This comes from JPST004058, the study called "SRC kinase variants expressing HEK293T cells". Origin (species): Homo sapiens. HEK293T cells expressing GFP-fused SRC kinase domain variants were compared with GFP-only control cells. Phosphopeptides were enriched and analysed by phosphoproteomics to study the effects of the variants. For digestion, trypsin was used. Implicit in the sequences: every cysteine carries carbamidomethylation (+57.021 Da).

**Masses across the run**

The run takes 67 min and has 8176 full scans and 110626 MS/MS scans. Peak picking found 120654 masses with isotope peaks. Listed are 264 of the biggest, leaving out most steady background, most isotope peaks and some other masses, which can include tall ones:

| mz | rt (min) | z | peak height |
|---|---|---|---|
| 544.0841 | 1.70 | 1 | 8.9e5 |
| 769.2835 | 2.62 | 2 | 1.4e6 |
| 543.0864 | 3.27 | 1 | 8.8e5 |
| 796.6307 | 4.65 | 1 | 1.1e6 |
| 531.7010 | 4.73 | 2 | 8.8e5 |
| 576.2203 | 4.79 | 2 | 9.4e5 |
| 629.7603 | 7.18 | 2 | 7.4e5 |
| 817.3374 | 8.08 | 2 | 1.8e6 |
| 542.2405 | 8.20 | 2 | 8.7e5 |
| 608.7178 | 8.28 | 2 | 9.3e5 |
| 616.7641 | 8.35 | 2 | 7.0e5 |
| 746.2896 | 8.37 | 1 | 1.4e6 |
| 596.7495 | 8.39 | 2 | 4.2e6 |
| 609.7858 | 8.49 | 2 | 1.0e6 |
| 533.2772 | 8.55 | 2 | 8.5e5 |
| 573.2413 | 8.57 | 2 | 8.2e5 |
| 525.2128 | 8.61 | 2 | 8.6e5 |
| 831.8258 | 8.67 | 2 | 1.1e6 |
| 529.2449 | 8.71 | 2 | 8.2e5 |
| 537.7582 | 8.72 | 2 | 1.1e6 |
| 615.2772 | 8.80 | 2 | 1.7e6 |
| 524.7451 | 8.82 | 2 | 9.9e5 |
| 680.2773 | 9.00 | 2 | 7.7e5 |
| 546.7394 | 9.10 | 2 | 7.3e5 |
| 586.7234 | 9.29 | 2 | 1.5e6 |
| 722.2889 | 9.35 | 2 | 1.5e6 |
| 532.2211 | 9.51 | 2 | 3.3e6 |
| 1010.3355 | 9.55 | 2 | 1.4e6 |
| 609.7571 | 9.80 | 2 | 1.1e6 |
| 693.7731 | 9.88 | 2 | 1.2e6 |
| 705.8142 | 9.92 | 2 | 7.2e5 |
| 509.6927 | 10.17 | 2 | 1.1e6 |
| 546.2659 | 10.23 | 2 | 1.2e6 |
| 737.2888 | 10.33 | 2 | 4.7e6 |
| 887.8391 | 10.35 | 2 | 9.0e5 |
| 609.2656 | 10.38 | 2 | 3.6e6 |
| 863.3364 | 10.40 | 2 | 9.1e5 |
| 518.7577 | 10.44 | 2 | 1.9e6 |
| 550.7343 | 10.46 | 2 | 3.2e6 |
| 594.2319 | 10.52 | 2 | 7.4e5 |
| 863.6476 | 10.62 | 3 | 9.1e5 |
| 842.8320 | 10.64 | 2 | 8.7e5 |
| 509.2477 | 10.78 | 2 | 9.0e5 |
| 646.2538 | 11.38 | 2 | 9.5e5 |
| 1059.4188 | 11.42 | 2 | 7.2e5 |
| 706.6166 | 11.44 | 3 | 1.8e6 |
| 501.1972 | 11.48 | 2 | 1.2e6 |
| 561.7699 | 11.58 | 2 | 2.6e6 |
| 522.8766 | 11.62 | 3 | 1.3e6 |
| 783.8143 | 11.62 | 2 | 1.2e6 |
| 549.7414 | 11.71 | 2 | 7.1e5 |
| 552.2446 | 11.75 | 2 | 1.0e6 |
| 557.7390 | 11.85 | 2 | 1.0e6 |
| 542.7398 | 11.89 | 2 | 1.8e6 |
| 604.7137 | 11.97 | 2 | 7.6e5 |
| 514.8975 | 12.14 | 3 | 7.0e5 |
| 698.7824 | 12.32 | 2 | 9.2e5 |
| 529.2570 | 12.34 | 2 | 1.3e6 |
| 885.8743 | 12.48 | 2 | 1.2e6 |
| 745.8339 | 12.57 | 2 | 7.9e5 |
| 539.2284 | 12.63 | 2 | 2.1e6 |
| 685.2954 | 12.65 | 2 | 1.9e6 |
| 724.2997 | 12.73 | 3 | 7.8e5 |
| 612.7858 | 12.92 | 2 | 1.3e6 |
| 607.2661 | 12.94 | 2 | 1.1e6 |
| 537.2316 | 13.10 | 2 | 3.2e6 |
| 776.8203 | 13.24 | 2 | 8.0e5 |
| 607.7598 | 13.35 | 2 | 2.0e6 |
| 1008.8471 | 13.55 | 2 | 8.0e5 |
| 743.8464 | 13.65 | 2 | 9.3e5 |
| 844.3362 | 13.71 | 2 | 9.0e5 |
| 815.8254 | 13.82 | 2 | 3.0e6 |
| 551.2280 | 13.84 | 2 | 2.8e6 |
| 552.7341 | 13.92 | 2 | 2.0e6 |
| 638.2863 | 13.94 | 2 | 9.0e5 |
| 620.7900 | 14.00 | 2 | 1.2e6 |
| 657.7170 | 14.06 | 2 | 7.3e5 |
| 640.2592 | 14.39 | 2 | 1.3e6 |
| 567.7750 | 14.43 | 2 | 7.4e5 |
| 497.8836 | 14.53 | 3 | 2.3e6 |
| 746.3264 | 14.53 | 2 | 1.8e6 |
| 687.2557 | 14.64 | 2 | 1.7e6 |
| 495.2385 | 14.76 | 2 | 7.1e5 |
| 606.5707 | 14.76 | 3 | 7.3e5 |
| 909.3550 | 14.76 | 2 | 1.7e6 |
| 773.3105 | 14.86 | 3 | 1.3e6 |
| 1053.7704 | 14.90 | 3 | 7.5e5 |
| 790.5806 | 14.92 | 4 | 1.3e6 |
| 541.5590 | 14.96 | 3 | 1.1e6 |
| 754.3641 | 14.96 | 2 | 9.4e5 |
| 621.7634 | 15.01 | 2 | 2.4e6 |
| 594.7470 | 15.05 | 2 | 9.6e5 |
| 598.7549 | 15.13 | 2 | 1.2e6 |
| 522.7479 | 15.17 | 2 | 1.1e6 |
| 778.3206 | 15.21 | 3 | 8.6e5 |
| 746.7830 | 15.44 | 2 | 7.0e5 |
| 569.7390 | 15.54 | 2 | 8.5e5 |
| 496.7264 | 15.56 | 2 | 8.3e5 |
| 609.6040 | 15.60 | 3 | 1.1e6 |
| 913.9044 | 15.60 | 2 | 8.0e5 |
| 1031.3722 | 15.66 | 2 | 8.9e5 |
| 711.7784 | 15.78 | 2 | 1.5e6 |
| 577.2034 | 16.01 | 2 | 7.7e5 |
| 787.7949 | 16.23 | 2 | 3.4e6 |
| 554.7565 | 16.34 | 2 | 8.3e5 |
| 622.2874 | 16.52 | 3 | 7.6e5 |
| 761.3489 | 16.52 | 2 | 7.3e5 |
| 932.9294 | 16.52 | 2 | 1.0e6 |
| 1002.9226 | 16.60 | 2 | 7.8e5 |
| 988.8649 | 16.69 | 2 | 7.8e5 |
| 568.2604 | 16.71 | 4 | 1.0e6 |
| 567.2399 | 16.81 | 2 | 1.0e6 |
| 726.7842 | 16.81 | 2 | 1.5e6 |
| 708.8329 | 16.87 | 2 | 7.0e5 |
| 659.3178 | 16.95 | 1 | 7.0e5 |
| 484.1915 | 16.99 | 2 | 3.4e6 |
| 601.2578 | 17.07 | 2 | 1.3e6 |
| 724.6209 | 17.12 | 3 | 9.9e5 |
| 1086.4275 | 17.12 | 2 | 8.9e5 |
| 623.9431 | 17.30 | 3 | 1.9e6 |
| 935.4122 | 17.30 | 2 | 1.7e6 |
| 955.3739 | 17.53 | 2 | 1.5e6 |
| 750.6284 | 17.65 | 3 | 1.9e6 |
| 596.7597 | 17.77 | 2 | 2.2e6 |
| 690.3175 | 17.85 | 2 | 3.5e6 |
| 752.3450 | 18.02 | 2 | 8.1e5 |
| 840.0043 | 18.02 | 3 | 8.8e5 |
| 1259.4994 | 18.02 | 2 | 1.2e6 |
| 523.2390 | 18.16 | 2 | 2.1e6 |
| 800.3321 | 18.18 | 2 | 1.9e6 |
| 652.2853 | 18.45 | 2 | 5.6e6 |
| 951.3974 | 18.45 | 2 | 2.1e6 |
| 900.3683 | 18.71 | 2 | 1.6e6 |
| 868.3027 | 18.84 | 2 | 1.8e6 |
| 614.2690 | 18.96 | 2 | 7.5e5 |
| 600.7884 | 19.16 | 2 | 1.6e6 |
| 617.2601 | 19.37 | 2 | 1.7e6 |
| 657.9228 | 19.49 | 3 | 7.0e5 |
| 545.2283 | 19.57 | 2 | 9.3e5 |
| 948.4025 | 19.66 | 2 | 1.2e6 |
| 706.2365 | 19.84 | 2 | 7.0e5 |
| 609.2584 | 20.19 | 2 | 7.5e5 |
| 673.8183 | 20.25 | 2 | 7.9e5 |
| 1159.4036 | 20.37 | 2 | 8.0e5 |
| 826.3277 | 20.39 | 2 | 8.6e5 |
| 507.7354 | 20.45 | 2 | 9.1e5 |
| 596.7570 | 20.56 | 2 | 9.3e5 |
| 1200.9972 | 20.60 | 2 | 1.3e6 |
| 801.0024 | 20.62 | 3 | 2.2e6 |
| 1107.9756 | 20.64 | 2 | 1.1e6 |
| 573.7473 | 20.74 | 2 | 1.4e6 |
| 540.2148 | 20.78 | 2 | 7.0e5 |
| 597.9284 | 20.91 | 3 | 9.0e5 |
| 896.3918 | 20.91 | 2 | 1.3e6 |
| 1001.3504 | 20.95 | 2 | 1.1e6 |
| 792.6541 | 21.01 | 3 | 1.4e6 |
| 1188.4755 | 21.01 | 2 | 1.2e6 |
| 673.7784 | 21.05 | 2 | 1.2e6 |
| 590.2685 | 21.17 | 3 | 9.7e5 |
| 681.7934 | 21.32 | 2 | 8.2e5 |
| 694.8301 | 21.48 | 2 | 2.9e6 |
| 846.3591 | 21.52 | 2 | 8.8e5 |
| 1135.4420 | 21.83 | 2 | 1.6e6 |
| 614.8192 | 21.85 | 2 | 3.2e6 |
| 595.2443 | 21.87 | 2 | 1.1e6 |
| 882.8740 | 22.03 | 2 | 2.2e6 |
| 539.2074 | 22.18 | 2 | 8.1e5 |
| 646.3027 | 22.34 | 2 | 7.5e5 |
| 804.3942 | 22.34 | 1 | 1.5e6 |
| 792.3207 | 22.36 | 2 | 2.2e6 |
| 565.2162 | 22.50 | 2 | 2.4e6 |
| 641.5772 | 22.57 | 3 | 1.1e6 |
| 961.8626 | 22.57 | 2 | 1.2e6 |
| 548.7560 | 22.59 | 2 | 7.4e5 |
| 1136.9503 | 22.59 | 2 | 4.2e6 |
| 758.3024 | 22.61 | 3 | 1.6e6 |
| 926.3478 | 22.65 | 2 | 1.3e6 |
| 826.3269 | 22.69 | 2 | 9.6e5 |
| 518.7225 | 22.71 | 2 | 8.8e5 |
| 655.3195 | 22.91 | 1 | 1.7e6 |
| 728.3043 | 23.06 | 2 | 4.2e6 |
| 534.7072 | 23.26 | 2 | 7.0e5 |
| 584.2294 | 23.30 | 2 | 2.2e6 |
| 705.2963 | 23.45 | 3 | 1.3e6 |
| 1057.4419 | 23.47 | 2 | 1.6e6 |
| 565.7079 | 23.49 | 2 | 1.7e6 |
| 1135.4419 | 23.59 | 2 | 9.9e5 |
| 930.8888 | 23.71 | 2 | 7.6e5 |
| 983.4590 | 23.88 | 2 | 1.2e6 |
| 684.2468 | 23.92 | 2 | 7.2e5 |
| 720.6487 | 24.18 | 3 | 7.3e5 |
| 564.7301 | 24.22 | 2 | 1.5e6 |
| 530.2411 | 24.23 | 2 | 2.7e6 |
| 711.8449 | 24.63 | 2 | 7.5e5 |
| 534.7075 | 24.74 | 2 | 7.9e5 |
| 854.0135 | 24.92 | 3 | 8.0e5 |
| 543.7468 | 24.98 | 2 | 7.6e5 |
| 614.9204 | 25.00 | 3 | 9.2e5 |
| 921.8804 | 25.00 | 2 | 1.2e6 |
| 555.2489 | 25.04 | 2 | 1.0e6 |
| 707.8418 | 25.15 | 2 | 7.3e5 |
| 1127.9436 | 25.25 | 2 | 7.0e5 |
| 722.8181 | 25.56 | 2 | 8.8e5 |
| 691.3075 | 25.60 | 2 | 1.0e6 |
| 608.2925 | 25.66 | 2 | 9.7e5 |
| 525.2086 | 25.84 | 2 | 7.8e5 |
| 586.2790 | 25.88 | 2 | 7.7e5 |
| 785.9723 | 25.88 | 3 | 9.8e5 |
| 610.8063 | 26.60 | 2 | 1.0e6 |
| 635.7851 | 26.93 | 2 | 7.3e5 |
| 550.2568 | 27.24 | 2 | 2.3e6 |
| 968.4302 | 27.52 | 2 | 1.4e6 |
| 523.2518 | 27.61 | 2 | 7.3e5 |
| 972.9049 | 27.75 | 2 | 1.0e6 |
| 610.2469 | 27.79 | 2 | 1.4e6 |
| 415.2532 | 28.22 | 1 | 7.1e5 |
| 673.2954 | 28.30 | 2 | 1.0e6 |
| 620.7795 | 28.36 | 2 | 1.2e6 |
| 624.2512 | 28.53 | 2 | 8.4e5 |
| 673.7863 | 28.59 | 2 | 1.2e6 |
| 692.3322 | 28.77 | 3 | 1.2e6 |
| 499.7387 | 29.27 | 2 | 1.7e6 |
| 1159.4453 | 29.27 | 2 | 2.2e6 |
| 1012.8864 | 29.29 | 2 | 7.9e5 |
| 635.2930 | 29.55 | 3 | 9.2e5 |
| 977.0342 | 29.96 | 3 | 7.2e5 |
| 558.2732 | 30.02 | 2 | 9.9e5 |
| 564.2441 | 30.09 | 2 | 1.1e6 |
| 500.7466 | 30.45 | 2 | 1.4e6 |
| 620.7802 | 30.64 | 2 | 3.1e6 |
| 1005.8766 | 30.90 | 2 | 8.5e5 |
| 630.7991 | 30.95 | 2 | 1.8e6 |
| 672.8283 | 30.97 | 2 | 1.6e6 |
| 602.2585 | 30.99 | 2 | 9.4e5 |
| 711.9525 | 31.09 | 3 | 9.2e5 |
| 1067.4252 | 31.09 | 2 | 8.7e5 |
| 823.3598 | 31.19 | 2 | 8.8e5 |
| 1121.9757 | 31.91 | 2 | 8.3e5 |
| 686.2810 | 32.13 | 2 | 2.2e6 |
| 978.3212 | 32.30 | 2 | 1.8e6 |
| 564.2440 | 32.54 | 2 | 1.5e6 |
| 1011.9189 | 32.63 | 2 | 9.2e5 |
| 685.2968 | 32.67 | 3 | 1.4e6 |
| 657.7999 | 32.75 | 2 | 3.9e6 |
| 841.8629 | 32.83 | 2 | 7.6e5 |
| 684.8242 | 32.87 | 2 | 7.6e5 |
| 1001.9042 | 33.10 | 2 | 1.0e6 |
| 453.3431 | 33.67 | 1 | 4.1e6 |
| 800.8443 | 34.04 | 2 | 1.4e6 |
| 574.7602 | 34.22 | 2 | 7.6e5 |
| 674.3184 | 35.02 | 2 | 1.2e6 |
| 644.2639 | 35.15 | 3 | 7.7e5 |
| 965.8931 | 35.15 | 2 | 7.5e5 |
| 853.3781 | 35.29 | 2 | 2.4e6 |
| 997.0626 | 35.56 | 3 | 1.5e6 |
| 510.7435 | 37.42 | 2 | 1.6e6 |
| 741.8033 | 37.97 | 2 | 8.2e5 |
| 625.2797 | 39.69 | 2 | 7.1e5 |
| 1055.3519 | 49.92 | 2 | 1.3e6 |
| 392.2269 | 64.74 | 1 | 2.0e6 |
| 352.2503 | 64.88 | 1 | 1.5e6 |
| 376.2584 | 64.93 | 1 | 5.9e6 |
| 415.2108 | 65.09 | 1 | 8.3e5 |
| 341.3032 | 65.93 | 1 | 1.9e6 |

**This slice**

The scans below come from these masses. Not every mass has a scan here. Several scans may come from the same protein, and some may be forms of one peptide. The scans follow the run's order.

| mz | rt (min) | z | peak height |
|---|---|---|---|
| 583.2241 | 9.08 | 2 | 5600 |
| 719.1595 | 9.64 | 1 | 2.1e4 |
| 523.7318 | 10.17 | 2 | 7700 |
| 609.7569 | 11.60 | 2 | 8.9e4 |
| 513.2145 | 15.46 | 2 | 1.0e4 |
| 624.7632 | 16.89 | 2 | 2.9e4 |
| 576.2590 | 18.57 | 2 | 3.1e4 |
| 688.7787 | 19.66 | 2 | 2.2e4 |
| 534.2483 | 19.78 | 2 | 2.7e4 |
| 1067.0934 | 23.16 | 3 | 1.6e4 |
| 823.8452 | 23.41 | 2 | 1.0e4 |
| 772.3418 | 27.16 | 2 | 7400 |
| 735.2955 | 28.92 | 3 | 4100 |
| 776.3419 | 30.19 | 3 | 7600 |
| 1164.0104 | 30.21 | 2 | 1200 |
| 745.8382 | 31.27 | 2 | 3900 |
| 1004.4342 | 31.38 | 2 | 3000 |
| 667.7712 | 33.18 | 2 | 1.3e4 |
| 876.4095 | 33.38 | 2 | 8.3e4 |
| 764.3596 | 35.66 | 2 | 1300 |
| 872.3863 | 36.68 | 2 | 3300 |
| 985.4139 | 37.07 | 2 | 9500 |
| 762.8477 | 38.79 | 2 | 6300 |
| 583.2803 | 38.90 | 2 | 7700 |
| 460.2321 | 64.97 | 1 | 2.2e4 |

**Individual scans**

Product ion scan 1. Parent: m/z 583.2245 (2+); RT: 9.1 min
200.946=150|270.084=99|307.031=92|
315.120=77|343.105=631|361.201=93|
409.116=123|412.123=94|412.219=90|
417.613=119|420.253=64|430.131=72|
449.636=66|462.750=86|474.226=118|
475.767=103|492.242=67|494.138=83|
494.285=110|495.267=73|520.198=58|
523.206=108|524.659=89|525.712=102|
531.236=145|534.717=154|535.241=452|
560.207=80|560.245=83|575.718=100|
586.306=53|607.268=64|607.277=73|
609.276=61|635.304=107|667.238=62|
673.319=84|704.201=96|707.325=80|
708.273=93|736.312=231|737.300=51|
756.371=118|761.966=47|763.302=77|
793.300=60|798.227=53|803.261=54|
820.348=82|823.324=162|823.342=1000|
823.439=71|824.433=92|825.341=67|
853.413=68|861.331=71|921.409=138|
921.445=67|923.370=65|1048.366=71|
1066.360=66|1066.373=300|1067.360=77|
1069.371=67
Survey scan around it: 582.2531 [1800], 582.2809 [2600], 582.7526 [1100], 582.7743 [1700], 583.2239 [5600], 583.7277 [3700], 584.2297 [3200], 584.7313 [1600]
Peak labels: y_4 = 492.242; y_5 = 607.268; y_6 = 736.312; y_7 = 823.342; y_8 = 1066.373; b_2 = 343.105; y_4-H2O = 474.226; y_8-H2O = 1048.366; b_3-H2O = 412.123
Match: VY(+79.97)SEDETSR
Chance of being right: 99%
Protein: Growth factor receptor-bound protein 14 (GRB14, Q14449)

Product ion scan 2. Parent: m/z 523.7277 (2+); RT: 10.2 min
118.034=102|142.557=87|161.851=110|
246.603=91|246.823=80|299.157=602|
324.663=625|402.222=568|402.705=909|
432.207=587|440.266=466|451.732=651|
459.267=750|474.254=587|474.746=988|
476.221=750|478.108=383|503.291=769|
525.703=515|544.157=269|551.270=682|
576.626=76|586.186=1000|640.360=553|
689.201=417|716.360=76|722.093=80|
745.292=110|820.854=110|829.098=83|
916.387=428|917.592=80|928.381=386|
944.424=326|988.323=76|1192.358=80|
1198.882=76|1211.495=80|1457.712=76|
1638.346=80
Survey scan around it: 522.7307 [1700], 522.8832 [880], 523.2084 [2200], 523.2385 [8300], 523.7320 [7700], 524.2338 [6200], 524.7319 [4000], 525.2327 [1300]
Peak labels: y_4 = 503.291; y_5 = 640.360; b_3 = 544.157; parent-H3PO4^2+ = 474.746
Match: Y(+79.97)YHQVTR
Chance of being right: 55%
Next best: YY(+79.97)HQVTR (prob. 35%)
Protein: TAF6-like RNA polymerase II p300/CBP-associated factor-associated factor 65 kDa subunit 6L (TAF6L, Q9Y6J9)

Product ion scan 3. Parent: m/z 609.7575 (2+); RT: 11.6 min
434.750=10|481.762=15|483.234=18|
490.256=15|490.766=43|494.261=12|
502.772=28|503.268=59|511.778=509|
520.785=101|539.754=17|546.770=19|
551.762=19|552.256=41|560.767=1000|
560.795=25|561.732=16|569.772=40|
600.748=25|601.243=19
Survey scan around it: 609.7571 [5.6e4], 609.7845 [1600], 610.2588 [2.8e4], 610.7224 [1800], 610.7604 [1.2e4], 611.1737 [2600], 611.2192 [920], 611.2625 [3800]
Peak labels: parent-H3PO4^2+ = 560.767; parent-H2O^2+ = 600.748; parent-NH3^2+ = 601.243
Match: LS(+79.97)EDNELYR
Chance of being right: 25%
Next best: LSEDNELY(+79.97)R (prob. 10%); something unlisted (prob. 65%)
Protein: Brain-enriched guanylate kinase-associated protein (BEGAIN, Q9BUH8), if the peptide is right

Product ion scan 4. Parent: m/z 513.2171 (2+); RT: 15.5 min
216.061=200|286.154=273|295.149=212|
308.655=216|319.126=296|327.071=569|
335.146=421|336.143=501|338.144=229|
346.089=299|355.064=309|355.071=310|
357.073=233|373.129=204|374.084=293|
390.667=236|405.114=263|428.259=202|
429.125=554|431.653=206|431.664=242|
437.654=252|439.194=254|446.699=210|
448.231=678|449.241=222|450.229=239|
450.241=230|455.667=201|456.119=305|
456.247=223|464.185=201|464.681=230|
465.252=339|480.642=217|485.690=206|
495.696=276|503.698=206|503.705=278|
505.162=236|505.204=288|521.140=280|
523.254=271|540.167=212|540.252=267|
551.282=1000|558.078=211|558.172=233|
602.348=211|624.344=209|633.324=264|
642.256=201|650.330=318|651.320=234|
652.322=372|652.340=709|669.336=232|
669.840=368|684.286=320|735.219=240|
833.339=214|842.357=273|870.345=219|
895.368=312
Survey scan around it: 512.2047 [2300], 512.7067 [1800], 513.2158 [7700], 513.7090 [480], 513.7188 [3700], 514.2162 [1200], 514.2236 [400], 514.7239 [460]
Peak labels: none made
Match: unknown

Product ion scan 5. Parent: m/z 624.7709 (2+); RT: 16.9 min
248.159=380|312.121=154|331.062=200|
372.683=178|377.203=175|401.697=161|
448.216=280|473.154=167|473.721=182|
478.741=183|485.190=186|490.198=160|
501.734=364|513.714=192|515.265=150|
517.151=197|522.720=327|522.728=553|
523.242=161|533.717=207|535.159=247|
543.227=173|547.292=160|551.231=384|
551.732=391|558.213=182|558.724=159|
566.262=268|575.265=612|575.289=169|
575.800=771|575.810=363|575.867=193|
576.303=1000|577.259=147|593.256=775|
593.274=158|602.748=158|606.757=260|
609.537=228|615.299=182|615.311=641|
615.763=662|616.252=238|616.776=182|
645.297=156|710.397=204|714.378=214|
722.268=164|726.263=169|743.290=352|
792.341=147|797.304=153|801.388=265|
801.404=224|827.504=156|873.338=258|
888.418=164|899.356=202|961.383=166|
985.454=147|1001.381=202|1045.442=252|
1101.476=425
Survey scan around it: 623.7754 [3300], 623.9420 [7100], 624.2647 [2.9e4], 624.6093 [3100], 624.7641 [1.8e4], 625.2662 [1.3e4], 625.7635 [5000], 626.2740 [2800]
Peak labels: y_2 = 248.159; y_3 = 377.203; y_5 = 615.311; y_6 = 714.378; y_8^2+ = 522.720; y_9 = 1101.476; y_9^2+ = 551.231; b_4 = 535.159; b_8 = 1001.381; y_8-H2O^2+ = 513.714; b_4-H2O = 517.151; parent-H2O^2+ = 615.763; parent-NH3^2+ = 616.252; y_9^2+ isotope = 551.732
Match: FGSY(+79.97)VTHETK
Chance of being right: 98%
Protein: Dynein light chain 1, cytoplasmic (DYNLL1, P63167) (or a close relative)

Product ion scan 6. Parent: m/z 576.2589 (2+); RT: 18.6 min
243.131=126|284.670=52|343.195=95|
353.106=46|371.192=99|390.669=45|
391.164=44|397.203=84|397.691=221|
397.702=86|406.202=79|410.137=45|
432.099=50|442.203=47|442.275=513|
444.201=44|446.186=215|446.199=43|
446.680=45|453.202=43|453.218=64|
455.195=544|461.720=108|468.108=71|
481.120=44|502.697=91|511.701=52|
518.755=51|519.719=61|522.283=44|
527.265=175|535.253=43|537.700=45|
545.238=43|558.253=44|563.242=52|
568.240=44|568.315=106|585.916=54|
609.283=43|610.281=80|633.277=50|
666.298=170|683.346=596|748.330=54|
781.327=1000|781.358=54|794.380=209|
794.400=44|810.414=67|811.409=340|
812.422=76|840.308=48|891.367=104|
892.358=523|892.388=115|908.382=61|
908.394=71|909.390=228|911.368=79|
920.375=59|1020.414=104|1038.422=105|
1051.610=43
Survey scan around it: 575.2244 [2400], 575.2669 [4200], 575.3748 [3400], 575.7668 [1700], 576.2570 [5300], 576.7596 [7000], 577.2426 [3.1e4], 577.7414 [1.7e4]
Peak labels: none made
Match: unknown

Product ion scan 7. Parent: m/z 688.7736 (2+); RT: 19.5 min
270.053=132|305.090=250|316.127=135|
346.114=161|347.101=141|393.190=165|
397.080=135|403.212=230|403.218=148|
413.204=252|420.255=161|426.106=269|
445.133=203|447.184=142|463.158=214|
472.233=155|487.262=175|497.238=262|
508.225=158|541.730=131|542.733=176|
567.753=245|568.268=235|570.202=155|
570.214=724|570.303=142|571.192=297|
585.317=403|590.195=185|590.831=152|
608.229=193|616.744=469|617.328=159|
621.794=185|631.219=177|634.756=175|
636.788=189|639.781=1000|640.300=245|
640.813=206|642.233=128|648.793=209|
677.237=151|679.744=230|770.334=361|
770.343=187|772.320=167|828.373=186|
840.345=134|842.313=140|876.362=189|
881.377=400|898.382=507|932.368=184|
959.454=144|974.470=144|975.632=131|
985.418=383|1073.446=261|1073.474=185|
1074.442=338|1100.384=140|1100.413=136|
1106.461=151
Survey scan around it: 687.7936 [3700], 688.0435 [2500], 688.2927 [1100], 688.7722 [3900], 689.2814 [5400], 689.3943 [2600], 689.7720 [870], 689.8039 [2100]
Peak labels: y_3 = 403.212; y_4 = 570.214; y_6 = 770.334; y_7 = 898.382; y_8 = 985.418; y_10^2+ = 616.744; b_3 = 305.090; y_4-H3PO4 = 472.233; y_5-H3PO4 = 585.317; y_9-H3PO4 = 974.470; y_10-H3PO4^2+ = 567.753; y_10-NH3^2+ = 608.229; b_6-NH3 = 590.195; b_9-H3PO4 = 876.362; parent-H3PO4^2+ = 639.781; int(CSSQ) = 463.158
Match: SGCSSQSIS(+79.97)PMR
Chance of being right: 99%
Protein: Growth factor receptor-bound protein 14 (GRB14, Q14449)

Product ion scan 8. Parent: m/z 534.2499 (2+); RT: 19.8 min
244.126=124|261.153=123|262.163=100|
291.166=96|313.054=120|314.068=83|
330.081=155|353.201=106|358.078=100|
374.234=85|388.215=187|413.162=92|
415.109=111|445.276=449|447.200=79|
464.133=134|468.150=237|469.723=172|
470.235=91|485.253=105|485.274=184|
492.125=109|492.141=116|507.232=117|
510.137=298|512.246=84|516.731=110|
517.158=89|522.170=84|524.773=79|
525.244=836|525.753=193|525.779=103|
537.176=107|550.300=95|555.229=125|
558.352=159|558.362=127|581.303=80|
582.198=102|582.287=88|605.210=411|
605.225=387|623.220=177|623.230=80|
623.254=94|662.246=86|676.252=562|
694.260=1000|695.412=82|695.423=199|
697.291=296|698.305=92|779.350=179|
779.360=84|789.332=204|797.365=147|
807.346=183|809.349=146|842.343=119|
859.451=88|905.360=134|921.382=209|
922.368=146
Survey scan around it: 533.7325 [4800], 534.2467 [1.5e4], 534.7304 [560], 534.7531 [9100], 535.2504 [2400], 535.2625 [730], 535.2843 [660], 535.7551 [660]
Peak labels: y_2 = 261.153; y_3 = 374.234; y_4 = 445.276; y_5 = 558.362; y_6 = 695.423; y_7^2+ = 469.723; b_3 = 510.137; b_4 = 623.220; b_5 = 694.260; b_6 = 807.346; b_7 = 921.382; y_2-NH3 = 244.126; b_3-H2O = 492.125; b_4-H2O = 605.210; b_5-H2O = 676.252; b_6-H2O = 789.332; a_6 = 779.350; parent-H3PO4^2+ = 485.253; parent-H2O^2+ = 525.244
Match: EY(+79.97)HLAINK
Chance of being right: 99%
Protein: Galactose mutarotase (GALM, Q96C23)

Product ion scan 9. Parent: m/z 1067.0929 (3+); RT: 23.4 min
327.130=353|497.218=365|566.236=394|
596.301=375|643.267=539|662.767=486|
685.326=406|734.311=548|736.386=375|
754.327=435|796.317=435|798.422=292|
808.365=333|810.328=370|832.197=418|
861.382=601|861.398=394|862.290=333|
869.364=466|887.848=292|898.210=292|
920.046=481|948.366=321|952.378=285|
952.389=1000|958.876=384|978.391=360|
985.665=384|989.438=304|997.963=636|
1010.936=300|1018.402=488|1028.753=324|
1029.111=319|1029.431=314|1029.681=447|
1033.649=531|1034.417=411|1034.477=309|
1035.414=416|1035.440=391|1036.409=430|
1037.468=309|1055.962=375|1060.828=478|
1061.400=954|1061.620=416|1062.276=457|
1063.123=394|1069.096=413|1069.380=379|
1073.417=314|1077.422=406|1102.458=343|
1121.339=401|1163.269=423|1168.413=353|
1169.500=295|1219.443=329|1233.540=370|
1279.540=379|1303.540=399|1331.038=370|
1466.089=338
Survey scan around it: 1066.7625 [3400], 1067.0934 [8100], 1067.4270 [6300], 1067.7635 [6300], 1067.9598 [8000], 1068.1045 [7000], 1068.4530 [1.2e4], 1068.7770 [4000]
Peak labels: y_8 = 1034.417; y_18^2+ = 1061.400; b_8 = 978.391; b_9 = 1077.422; b_18^2+ = 1018.402; y_8 isotope = 1035.414; y_8 2nd isotope = 1036.409
Match: EEKEEGEM(+15.99)VEQGEEEAGEEEEEEQDQK picked at isotope +1
Chance of being right: 40%
Next best: something unlisted (prob. 60%)
Protein: Serine/threonine-protein kinase 11-interacting protein (STK11IP, Q8N1F8), if the peptide is right

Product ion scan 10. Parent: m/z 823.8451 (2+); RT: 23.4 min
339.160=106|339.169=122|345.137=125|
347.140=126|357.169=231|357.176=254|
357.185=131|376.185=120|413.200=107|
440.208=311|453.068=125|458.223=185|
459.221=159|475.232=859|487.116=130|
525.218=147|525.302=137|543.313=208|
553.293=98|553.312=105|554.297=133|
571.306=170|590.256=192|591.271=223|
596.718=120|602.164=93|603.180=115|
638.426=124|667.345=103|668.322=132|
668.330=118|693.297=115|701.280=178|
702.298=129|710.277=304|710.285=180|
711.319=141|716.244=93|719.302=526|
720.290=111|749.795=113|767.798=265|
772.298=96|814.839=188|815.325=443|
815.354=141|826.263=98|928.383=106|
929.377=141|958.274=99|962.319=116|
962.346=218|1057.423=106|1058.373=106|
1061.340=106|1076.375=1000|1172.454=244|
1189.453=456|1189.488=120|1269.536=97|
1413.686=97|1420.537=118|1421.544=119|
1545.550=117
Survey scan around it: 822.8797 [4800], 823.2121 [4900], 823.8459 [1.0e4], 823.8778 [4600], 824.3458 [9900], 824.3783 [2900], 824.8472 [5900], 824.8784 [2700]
Peak labels: y_4 = 475.232; y_5 = 590.256; y_6 = 719.302; y_7 = 962.319; y_8 = 1076.375; y_9 = 1189.453; y_11^2+ = 710.277; b_3 = 357.176; b_4 = 458.223; b_5 = 571.306; b_7 = 928.383; b_8 = 1057.423; b_9 = 1172.454; y_8-H2O = 1058.373; b_3-H2O = 339.169; b_4-H2O = 440.208; b_5-H2O = 553.293; b_6-H2O = 667.345; b_6-NH3 = 668.322; a_5 = 543.313; parent-H2O^2+ = 814.839; parent-NH3^2+ = 815.325; int(NET) = 345.137
Match: INETINY(+79.97)EDPCAK
Chance of being right: 99%
Protein: Ran-binding protein 6 (RANBP6, O60518)

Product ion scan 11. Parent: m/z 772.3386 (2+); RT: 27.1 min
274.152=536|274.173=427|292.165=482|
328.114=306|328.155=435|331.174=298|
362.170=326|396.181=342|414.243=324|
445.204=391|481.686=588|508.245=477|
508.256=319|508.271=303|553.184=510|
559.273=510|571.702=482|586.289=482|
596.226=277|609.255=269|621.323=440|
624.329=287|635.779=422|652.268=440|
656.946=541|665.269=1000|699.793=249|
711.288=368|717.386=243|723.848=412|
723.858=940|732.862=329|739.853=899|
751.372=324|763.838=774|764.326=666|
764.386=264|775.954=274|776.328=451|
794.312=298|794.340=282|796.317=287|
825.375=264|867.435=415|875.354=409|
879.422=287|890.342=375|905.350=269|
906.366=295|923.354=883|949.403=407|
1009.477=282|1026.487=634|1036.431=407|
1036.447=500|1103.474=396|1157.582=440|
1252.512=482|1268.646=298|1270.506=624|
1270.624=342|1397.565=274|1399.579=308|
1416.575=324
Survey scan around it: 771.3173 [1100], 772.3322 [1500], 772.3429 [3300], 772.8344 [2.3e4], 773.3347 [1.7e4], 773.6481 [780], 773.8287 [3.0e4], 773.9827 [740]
Peak labels: y_4 = 665.269; y_5 = 794.312; y_6 = 923.354; y_7 = 1036.431; y_9 = 1252.512; b_2 = 292.165; b_4 = 508.245; b_5 = 621.323; b_8 = 1026.487; b_10 = 1397.565; y_6-H2O = 905.350; b_2-H2O = 274.152; b_3-NH3 = 362.170
Match: KYSEIEEFY(+79.97)QK
Chance of being right: 99%
Protein: HCLS1-binding protein 3 (HS1BP3, Q53T59)

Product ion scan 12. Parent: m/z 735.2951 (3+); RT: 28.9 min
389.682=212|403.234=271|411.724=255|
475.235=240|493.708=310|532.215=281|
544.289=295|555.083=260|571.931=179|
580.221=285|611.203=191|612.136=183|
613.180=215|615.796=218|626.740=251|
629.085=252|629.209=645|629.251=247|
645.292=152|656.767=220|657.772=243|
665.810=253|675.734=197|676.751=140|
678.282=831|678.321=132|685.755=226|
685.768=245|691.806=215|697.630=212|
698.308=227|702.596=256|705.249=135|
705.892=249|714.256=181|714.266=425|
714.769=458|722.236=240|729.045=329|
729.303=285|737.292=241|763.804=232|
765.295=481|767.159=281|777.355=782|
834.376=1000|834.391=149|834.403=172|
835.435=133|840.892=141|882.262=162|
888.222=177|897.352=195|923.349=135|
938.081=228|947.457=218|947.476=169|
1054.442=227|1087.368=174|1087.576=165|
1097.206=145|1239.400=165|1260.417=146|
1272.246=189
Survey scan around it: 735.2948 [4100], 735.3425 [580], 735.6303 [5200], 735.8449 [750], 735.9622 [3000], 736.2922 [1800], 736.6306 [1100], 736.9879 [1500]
Peak labels: y_5 = 678.282; y_6 = 777.355; y_7 = 834.376; y_8 = 947.457; b_10^2+ = 629.209; b_11^2+ = 685.755; b_12^2+ = 714.266; b_13^2+ = 763.804; y_11-NH3^2+ = 645.292; b_10-H2O = 1239.400; b_10-H3PO4^2+ = 580.221; b_11-H2O^2+ = 676.751; b_12-H2O^2+ = 705.249; parent-H2O^3+ = 729.303; b_12^2+ isotope = 714.769
Match: S(+79.97)DNEDKEETELGVMEDQR
Chance of being right: 50%
Next best: SDNEDKEET(+79.97)ELGVMEDQR (prob. 5%); something unlisted (prob. 45%)
Protein: Oxysterol-binding protein-related protein 10 (OSBPL10, Q9BXB5), if the peptide is right

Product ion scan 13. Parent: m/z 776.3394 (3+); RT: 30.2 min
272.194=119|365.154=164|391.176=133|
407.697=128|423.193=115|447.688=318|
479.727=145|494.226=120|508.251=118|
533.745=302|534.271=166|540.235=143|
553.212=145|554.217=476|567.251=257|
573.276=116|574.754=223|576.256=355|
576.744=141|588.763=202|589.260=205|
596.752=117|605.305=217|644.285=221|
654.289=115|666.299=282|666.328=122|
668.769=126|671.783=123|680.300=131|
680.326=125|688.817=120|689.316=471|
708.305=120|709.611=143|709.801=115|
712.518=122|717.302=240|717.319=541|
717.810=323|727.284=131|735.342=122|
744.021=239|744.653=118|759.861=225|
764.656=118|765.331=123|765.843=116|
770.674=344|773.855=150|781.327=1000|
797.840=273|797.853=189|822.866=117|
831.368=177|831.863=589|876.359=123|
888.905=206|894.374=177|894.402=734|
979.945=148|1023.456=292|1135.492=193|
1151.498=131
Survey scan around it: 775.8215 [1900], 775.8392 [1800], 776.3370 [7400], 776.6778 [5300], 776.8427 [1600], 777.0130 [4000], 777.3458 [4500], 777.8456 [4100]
Peak labels: y_4 = 553.212; y_5 = 666.299; y_6 = 781.327; y_7 = 894.402; y_8 = 1023.456; y_9 = 1151.498; y_9^2+ = 576.256; y_11^2+ = 688.817; y_12^2+ = 717.319; b_4 = 534.271; b_5 = 605.305; b_7 = 894.374; b_7^2+ = 447.688; b_10^2+ = 588.763; b_12^2+ = 717.302; b_13^2+ = 773.855; b_14^2+ = 831.368; y_9-H2O^2+ = 567.251; y_11-NH3^2+ = 680.300; b_7-H2O = 876.359; b_11-NH3^2+ = 644.285; b_12-H2O^2+ = 708.305; b_13-NH3^2+ = 765.331; b_14-NH3^2+ = 822.866; parent-NH3^3+ = 770.674; b_10^2+ isotope = 589.260; b_12^2+ isotope = 717.810
Match: YRDVAECGPQQELDLNS(+79.97)PR
Chance of being right: 99%
Protein: Mini-chromosome maintenance complex-binding protein (MCMBP, Q9BTE3)

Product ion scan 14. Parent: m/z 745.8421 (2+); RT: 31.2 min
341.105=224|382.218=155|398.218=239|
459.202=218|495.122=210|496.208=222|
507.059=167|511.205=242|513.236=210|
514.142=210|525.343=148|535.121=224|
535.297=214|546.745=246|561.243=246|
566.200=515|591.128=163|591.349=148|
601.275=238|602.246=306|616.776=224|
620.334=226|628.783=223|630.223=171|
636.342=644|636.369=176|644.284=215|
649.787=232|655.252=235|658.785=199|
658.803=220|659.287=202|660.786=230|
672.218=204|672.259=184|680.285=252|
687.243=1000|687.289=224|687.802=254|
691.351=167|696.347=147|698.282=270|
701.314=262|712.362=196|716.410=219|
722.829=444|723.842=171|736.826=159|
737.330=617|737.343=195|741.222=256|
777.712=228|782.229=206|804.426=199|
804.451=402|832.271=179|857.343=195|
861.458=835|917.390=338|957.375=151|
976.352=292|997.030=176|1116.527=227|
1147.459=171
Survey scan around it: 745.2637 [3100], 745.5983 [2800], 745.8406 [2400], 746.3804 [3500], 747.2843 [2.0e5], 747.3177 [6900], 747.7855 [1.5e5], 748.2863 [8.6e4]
Peak labels: y_5 = 630.223; y_6 = 687.243; y_13^2+ = 660.786; b_6 = 535.297; b_7 = 636.342; b_9 = 804.426; b_10 = 861.458; b_12^2+ = 601.275; b_13^2+ = 658.785; b_14^2+ = 687.289; y_14-H2O^2+ = 680.285; b_13-H2O^2+ = 649.787; parent-H2O^2+ = 736.826; parent-NH3^2+ = 737.330; int(PAGPY(+79.97)) = 566.200; b_13^2+ isotope = 659.287
Match: LGGIGHTPAGPY(+79.97)DGV
Chance of being right: 99%
Protein: Tigger transposable element-derived protein 5 (TIGD5, Q53EQ6)

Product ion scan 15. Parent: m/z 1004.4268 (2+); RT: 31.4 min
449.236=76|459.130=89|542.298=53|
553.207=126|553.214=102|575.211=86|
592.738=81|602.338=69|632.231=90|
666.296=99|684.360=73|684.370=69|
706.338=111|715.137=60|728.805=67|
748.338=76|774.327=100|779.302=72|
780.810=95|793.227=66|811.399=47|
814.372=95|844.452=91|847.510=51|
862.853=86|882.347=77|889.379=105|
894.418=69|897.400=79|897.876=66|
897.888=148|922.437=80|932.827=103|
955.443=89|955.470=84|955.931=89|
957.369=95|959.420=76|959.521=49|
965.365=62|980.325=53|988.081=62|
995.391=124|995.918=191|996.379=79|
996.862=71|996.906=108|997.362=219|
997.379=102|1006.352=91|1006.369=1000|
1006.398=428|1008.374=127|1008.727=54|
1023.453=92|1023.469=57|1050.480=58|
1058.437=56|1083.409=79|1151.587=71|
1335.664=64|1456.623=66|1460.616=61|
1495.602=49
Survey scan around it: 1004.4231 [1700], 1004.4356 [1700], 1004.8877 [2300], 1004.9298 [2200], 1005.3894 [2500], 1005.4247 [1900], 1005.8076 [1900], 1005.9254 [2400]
Relative to scan 13, the neutral mass is about 319.16 Da lighter. The peaks in common include that scan's y_4, y_5, y_7 and y_8. Shifted by that mass: scan 13's b_7 to 575.211 (b_5 here).
Peak labels: y_4 = 553.214; y_5 = 666.296; y_7 = 894.418; y_8 = 1023.453; b_5 = 575.211; b_6 = 632.231; y_12-H3PO4 = 1335.664; y_13-H3PO4^2+ = 748.338; parent-H3PO4^2+ = 955.443; parent-NH3^2+ = 995.918
Match: DVAECGPQQELDLNS(+79.97)PR
Chance of being right: 90%
Protein: Mini-chromosome maintenance complex-binding protein (MCMBP, Q9BTE3)

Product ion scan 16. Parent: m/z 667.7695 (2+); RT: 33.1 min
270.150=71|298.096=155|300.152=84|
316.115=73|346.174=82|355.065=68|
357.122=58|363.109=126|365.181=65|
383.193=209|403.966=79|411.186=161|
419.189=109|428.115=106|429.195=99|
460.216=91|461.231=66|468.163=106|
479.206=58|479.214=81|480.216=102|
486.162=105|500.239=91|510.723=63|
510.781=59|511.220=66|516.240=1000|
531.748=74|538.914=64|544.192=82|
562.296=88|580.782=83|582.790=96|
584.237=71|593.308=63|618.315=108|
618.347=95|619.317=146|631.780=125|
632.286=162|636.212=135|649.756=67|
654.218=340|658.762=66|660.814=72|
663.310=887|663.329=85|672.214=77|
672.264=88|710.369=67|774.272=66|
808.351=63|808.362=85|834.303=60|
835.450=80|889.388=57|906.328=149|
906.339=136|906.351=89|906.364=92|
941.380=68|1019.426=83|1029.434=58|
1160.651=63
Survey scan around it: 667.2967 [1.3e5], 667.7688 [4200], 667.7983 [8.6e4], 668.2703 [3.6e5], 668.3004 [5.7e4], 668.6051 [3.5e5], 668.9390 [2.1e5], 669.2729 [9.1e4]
Peak labels: y_3 = 419.189; y_4 = 516.240; y_5 = 663.310; y_6 = 906.339; y_7 = 1019.426; b_3 = 316.115; b_4 = 429.195; b_4-H2O = 411.186; b_5-H2O = 654.218; parent-H2O^2+ = 658.762; int(ELY(+79.97)) = 486.162
Match: EGELY(+79.97)FPEDR
Chance of being right: 99%
Protein: TAF6-like RNA polymerase II p300/CBP-associated factor-associated factor 65 kDa subunit 6L (TAF6L, Q9Y6J9)

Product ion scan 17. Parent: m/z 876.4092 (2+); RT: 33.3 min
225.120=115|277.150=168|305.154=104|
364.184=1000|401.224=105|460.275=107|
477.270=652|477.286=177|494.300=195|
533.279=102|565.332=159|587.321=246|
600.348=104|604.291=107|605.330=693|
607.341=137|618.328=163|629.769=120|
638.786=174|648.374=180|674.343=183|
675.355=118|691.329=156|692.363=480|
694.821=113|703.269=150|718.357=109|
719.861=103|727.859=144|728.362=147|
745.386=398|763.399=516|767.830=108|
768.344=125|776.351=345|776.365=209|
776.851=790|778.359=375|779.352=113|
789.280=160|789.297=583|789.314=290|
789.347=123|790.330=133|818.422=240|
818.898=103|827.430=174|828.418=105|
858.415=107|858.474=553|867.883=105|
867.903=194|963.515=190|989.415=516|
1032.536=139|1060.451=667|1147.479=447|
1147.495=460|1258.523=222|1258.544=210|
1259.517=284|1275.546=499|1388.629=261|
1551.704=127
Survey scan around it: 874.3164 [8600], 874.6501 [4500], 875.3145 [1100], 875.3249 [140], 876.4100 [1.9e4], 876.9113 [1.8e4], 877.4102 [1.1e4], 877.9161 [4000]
Peak labels: y_7 = 789.297; y_9 = 989.415; y_10 = 1060.451; y_11 = 1147.495; y_12 = 1275.546; y_13 = 1388.629; y_13^2+ = 694.821; y_14 = 1551.704; y_14^2+ = 776.351; b_3 = 364.184; b_4 = 477.270; b_5 = 605.330; b_6 = 692.363; b_7 = 763.399; b_9 = 963.515; y_6-H3PO4 = 604.291; y_7-H3PO4 = 691.329; y_8-H3PO4 = 778.359; y_12-NH3 = 1258.523; y_12-NH3^2+ = 629.769; y_14-NH3^2+ = 767.830; b_5-H2O = 587.321; b_6-H2O = 674.343; b_7-H2O = 745.386; b_8-H2O = 858.474; b_10-H2O = 1032.536; parent-H3PO4^2+ = 827.430; parent-NH3^2+ = 867.903; y_12-NH3 isotope = 1259.517
Match: TVYLQSALSSSTS(+79.97)AEK
Chance of being right: 45%
Next best: TVYLQSALSSST(+79.97)SAEK (prob. 25%); TVYLQSALSSS(+79.97)TSAEK (prob. 20%); TVYLQSALSS(+79.97)STSAEK (prob. 10%)
Protein: Etoposide-induced protein 2.4 homolog (EI24, O14681)

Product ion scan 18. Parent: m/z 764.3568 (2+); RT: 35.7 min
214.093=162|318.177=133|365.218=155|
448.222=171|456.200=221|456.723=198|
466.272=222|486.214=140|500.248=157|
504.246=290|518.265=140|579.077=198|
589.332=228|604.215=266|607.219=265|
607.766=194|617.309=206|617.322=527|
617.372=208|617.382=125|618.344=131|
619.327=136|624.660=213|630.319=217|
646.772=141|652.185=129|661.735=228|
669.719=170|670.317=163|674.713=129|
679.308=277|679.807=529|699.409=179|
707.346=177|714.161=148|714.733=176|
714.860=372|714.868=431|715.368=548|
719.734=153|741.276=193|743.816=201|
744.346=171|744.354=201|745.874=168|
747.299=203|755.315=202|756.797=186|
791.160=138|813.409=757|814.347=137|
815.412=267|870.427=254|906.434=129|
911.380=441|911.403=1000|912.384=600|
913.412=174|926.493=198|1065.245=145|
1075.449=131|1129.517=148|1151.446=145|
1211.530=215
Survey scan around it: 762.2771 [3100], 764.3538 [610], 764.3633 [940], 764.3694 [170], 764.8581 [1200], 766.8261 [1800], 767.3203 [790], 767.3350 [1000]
Peak labels: y_8 = 814.347; y_9 = 911.380; y_9^2+ = 456.200; y_13^2+ = 679.308; b_3 = 318.177; b_5 = 504.246; b_6 = 617.322; y_7-NH3 = 630.319; y_9-H3PO4 = 813.409; y_10-H3PO4 = 926.493; a_6 = 589.332; parent-H3PO4^2+ = 715.368
Match: AVFGELPS(+79.97)GGGTVEK
Chance of being right: 55%
Next best: AVFGELPSGGGT(+79.97)VEK (prob. 35%)
Protein: Galactose mutarotase (GALM, Q96C23)

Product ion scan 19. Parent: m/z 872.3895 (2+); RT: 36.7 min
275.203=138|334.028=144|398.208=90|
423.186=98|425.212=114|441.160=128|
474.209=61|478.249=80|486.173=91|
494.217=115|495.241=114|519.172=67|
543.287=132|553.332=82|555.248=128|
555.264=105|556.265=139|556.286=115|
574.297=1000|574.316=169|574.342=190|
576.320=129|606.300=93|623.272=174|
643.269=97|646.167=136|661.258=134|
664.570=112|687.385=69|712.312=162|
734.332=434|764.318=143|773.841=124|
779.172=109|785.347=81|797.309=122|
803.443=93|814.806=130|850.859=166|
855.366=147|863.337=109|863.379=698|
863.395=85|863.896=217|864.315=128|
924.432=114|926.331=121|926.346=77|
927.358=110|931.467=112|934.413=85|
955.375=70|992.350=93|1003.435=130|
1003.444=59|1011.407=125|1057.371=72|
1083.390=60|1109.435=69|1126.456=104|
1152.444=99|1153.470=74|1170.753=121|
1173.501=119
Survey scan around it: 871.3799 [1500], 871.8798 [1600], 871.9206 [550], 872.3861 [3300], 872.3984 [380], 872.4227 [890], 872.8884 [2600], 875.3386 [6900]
Peak labels: y_5 = 574.297; y_6 = 687.385; y_9 = 1173.501; b_8 = 1057.371; y_12-NH3^2+ = 764.318; b_4-NH3 = 441.160; b_7-NH3 = 926.331; b_9-H2O = 1152.444; parent-H2O^2+ = 863.379
Match: QAEEIY(+79.97)ENIPGLCK
Chance of being right: 60%
Next best: something unlisted (prob. 40%)
Protein: Ran-binding protein 6 (RANBP6, O60518), if the peptide is right

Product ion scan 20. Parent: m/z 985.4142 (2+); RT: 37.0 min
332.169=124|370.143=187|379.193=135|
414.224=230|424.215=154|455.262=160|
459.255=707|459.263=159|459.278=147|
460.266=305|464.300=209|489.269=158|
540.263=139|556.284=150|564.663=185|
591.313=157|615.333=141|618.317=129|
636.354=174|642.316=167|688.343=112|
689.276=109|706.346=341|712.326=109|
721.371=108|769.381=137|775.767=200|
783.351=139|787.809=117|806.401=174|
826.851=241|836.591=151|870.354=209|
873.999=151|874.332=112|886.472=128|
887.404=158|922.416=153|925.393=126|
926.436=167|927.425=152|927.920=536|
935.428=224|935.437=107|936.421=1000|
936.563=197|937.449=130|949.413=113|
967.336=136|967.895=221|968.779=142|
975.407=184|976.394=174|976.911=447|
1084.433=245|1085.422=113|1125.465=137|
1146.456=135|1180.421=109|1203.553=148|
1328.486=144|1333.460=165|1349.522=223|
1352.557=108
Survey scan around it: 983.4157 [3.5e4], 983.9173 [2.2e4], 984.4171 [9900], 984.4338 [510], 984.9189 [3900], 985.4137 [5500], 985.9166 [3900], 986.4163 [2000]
Peak labels: y_4 = 459.255; y_10 = 1084.433; y_12 = 1328.486; b_6 = 642.316; b_9-H2O = 925.393; parent-H3PO4^2+ = 936.421; parent-H2O^2+ = 976.394; parent-NH3^2+ = 976.911
Match: WGLGLDDEGSS(+79.97)QGEPQSK
Chance of being right: 40%
Next best: WGLGLDDEGS(+79.97)SQGEPQSK (prob. 20%); something unlisted (prob. 40%)
Protein: CREB-binding protein (CREBBP, Q92793), if the peptide is right

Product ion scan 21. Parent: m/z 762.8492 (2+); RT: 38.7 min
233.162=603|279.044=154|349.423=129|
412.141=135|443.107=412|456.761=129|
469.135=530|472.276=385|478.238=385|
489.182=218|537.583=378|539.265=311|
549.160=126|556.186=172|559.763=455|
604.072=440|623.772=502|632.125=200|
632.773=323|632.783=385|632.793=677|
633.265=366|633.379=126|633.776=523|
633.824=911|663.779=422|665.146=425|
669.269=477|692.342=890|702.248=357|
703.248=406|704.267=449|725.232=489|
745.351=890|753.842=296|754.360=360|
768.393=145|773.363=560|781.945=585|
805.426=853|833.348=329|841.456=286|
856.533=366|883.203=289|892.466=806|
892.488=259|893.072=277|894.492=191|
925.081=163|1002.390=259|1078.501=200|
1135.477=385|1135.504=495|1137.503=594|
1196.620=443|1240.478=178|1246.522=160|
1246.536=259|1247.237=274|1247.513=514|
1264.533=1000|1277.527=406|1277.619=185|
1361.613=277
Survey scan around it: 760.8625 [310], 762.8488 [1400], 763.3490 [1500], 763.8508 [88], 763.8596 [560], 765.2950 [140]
Peak labels: y_6 = 692.342; y_7 = 805.426; y_8 = 892.466; y_9 = 1135.504; y_10 = 1264.533; y_10^2+ = 632.773; b_6 = 833.348; b_10 = 1277.527; y_4-H2O = 472.276; y_10-H2O = 1246.522; y_10-NH3 = 1247.513; y_10-H2O^2+ = 623.772; b_5-H2O = 702.248; a_2 = 233.162; parent-H2O^2+ = 753.842
Match: FLEY(+79.97)SISDEITK
Chance of being right: 99%
Protein: Mini-chromosome maintenance complex-binding protein (MCMBP, Q9BTE3)

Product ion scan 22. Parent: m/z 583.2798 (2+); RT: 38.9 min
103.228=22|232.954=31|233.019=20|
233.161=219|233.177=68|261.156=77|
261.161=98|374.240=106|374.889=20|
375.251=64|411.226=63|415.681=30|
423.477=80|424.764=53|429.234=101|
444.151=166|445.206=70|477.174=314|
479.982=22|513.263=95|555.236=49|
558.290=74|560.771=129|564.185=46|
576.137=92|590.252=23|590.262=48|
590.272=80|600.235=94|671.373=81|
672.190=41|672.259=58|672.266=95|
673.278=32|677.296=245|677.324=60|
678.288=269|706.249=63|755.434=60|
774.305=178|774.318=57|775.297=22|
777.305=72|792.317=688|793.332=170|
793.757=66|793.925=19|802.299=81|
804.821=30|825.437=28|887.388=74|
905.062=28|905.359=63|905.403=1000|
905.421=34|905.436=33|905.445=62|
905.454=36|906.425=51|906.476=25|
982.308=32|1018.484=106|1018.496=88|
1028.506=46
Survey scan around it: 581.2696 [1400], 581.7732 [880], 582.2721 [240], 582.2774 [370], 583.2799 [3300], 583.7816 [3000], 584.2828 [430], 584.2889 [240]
Peak labels: y_3 = 477.174; y_4 = 590.262; y_5 = 677.296; y_6 = 792.317; y_7 = 905.403; y_8 = 1018.484; b_2 = 261.161; b_3 = 374.240; y_6-H2O = 774.305; y_6-NH3 = 775.297; y_7-H2O = 887.388; b_5-H2O = 558.290; b_6-H2O = 671.373; a_2 = 233.161; int(LIDS) = 429.234; int(SIY(+79.97)) = 444.151
Match: FLIDSIY(+79.97)SK
Chance of being right: 99%
Protein: Ran-binding protein 6 (RANBP6, O60518)

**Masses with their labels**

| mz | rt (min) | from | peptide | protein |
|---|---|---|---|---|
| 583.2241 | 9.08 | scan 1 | VY(+79.97)SEDETSR | GRB14 |
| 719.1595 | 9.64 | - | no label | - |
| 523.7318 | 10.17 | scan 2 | Y(+79.97)YHQVTR (site uncertain) | TAF6L |
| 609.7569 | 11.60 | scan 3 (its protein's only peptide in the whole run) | LS(+79.97)EDNELYR (only a guess) | BEGAIN, if the peptide is right (rests on one peptide) |
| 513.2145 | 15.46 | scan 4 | no label | - |
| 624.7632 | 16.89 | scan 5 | FGSY(+79.97)VTHETK | DYNLL1 (or a close relative) |
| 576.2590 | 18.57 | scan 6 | no label | - |
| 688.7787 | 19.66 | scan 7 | SGCSSQSIS(+79.97)PMR | GRB14 |
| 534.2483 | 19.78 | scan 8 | EY(+79.97)HLAINK | GALM |
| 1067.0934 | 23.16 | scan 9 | EEKEEGEM(+15.99)VEQGEEEAGEEEEEEQDQK picked at isotope +1 (only a guess) | STK11IP, if the peptide is right |
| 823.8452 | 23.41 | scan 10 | INETINY(+79.97)EDPCAK | RANBP6 |
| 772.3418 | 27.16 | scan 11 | KYSEIEEFY(+79.97)QK | HS1BP3 |
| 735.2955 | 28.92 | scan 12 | S(+79.97)DNEDKEETELGVMEDQR (uncertain) | OSBPL10, if the peptide is right |
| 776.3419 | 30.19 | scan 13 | YRDVAECGPQQELDLNS(+79.97)PR | MCMBP |
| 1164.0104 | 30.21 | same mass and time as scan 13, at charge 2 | YRDVAECGPQQELDLNS(+79.97)PR | MCMBP |
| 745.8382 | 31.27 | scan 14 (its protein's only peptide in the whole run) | LGGIGHTPAGPY(+79.97)DGV | TIGD5 (rests on one peptide) |
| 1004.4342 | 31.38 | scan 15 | DVAECGPQQELDLNS(+79.97)PR | MCMBP |
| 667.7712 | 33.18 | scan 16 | EGELY(+79.97)FPEDR | TAF6L |
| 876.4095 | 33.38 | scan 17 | TVYLQSALSSSTS(+79.97)AEK (site uncertain) | EI24 |
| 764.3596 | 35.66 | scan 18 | AVFGELPS(+79.97)GGGTVEK (site uncertain) | GALM |
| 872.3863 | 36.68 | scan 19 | QAEEIY(+79.97)ENIPGLCK (uncertain) | RANBP6, if the peptide is right |
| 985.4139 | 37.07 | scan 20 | WGLGLDDEGSS(+79.97)QGEPQSK (only a guess) | CREBBP, if the peptide is right |
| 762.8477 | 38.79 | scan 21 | FLEY(+79.97)SISDEITK | MCMBP |
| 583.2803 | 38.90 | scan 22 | FLIDSIY(+79.97)SK | RANBP6 |
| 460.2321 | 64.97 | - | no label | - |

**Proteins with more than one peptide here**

- Scans 1 and 7: 2 peptides of Growth factor receptor-bound protein 14 (GRB14, Q14449). These scans cover residues 112-120 and 358-369 of its 540 residues.
- Scans 2 and 16: 2 peptides of TAF6-like RNA polymerase II p300/CBP-associated factor-associated factor 65 kDa subunit 6L (TAF6L, Q9Y6J9). These scans cover residues 96-105 and 160-166 of its 622 residues.
- Scans 8 and 18: 2 peptides of Galactose mutarotase (GALM, Q96C23). These scans cover residues 7-21 and 94-101 of its 342 residues.
- Scans 10 and 22: 2 peptides of Ran-binding protein 6 (RANBP6, O60518). These scans cover residues 143-151 and 1055-1067 of its 1105 residues. Scan 19 may belong here too.
- Scans 13, 15 and 21: 3 peptides of Mini-chromosome maintenance complex-binding protein (MCMBP, Q9BTE3). These scans cover residues 102-120 and 560-571 of its 642 residues.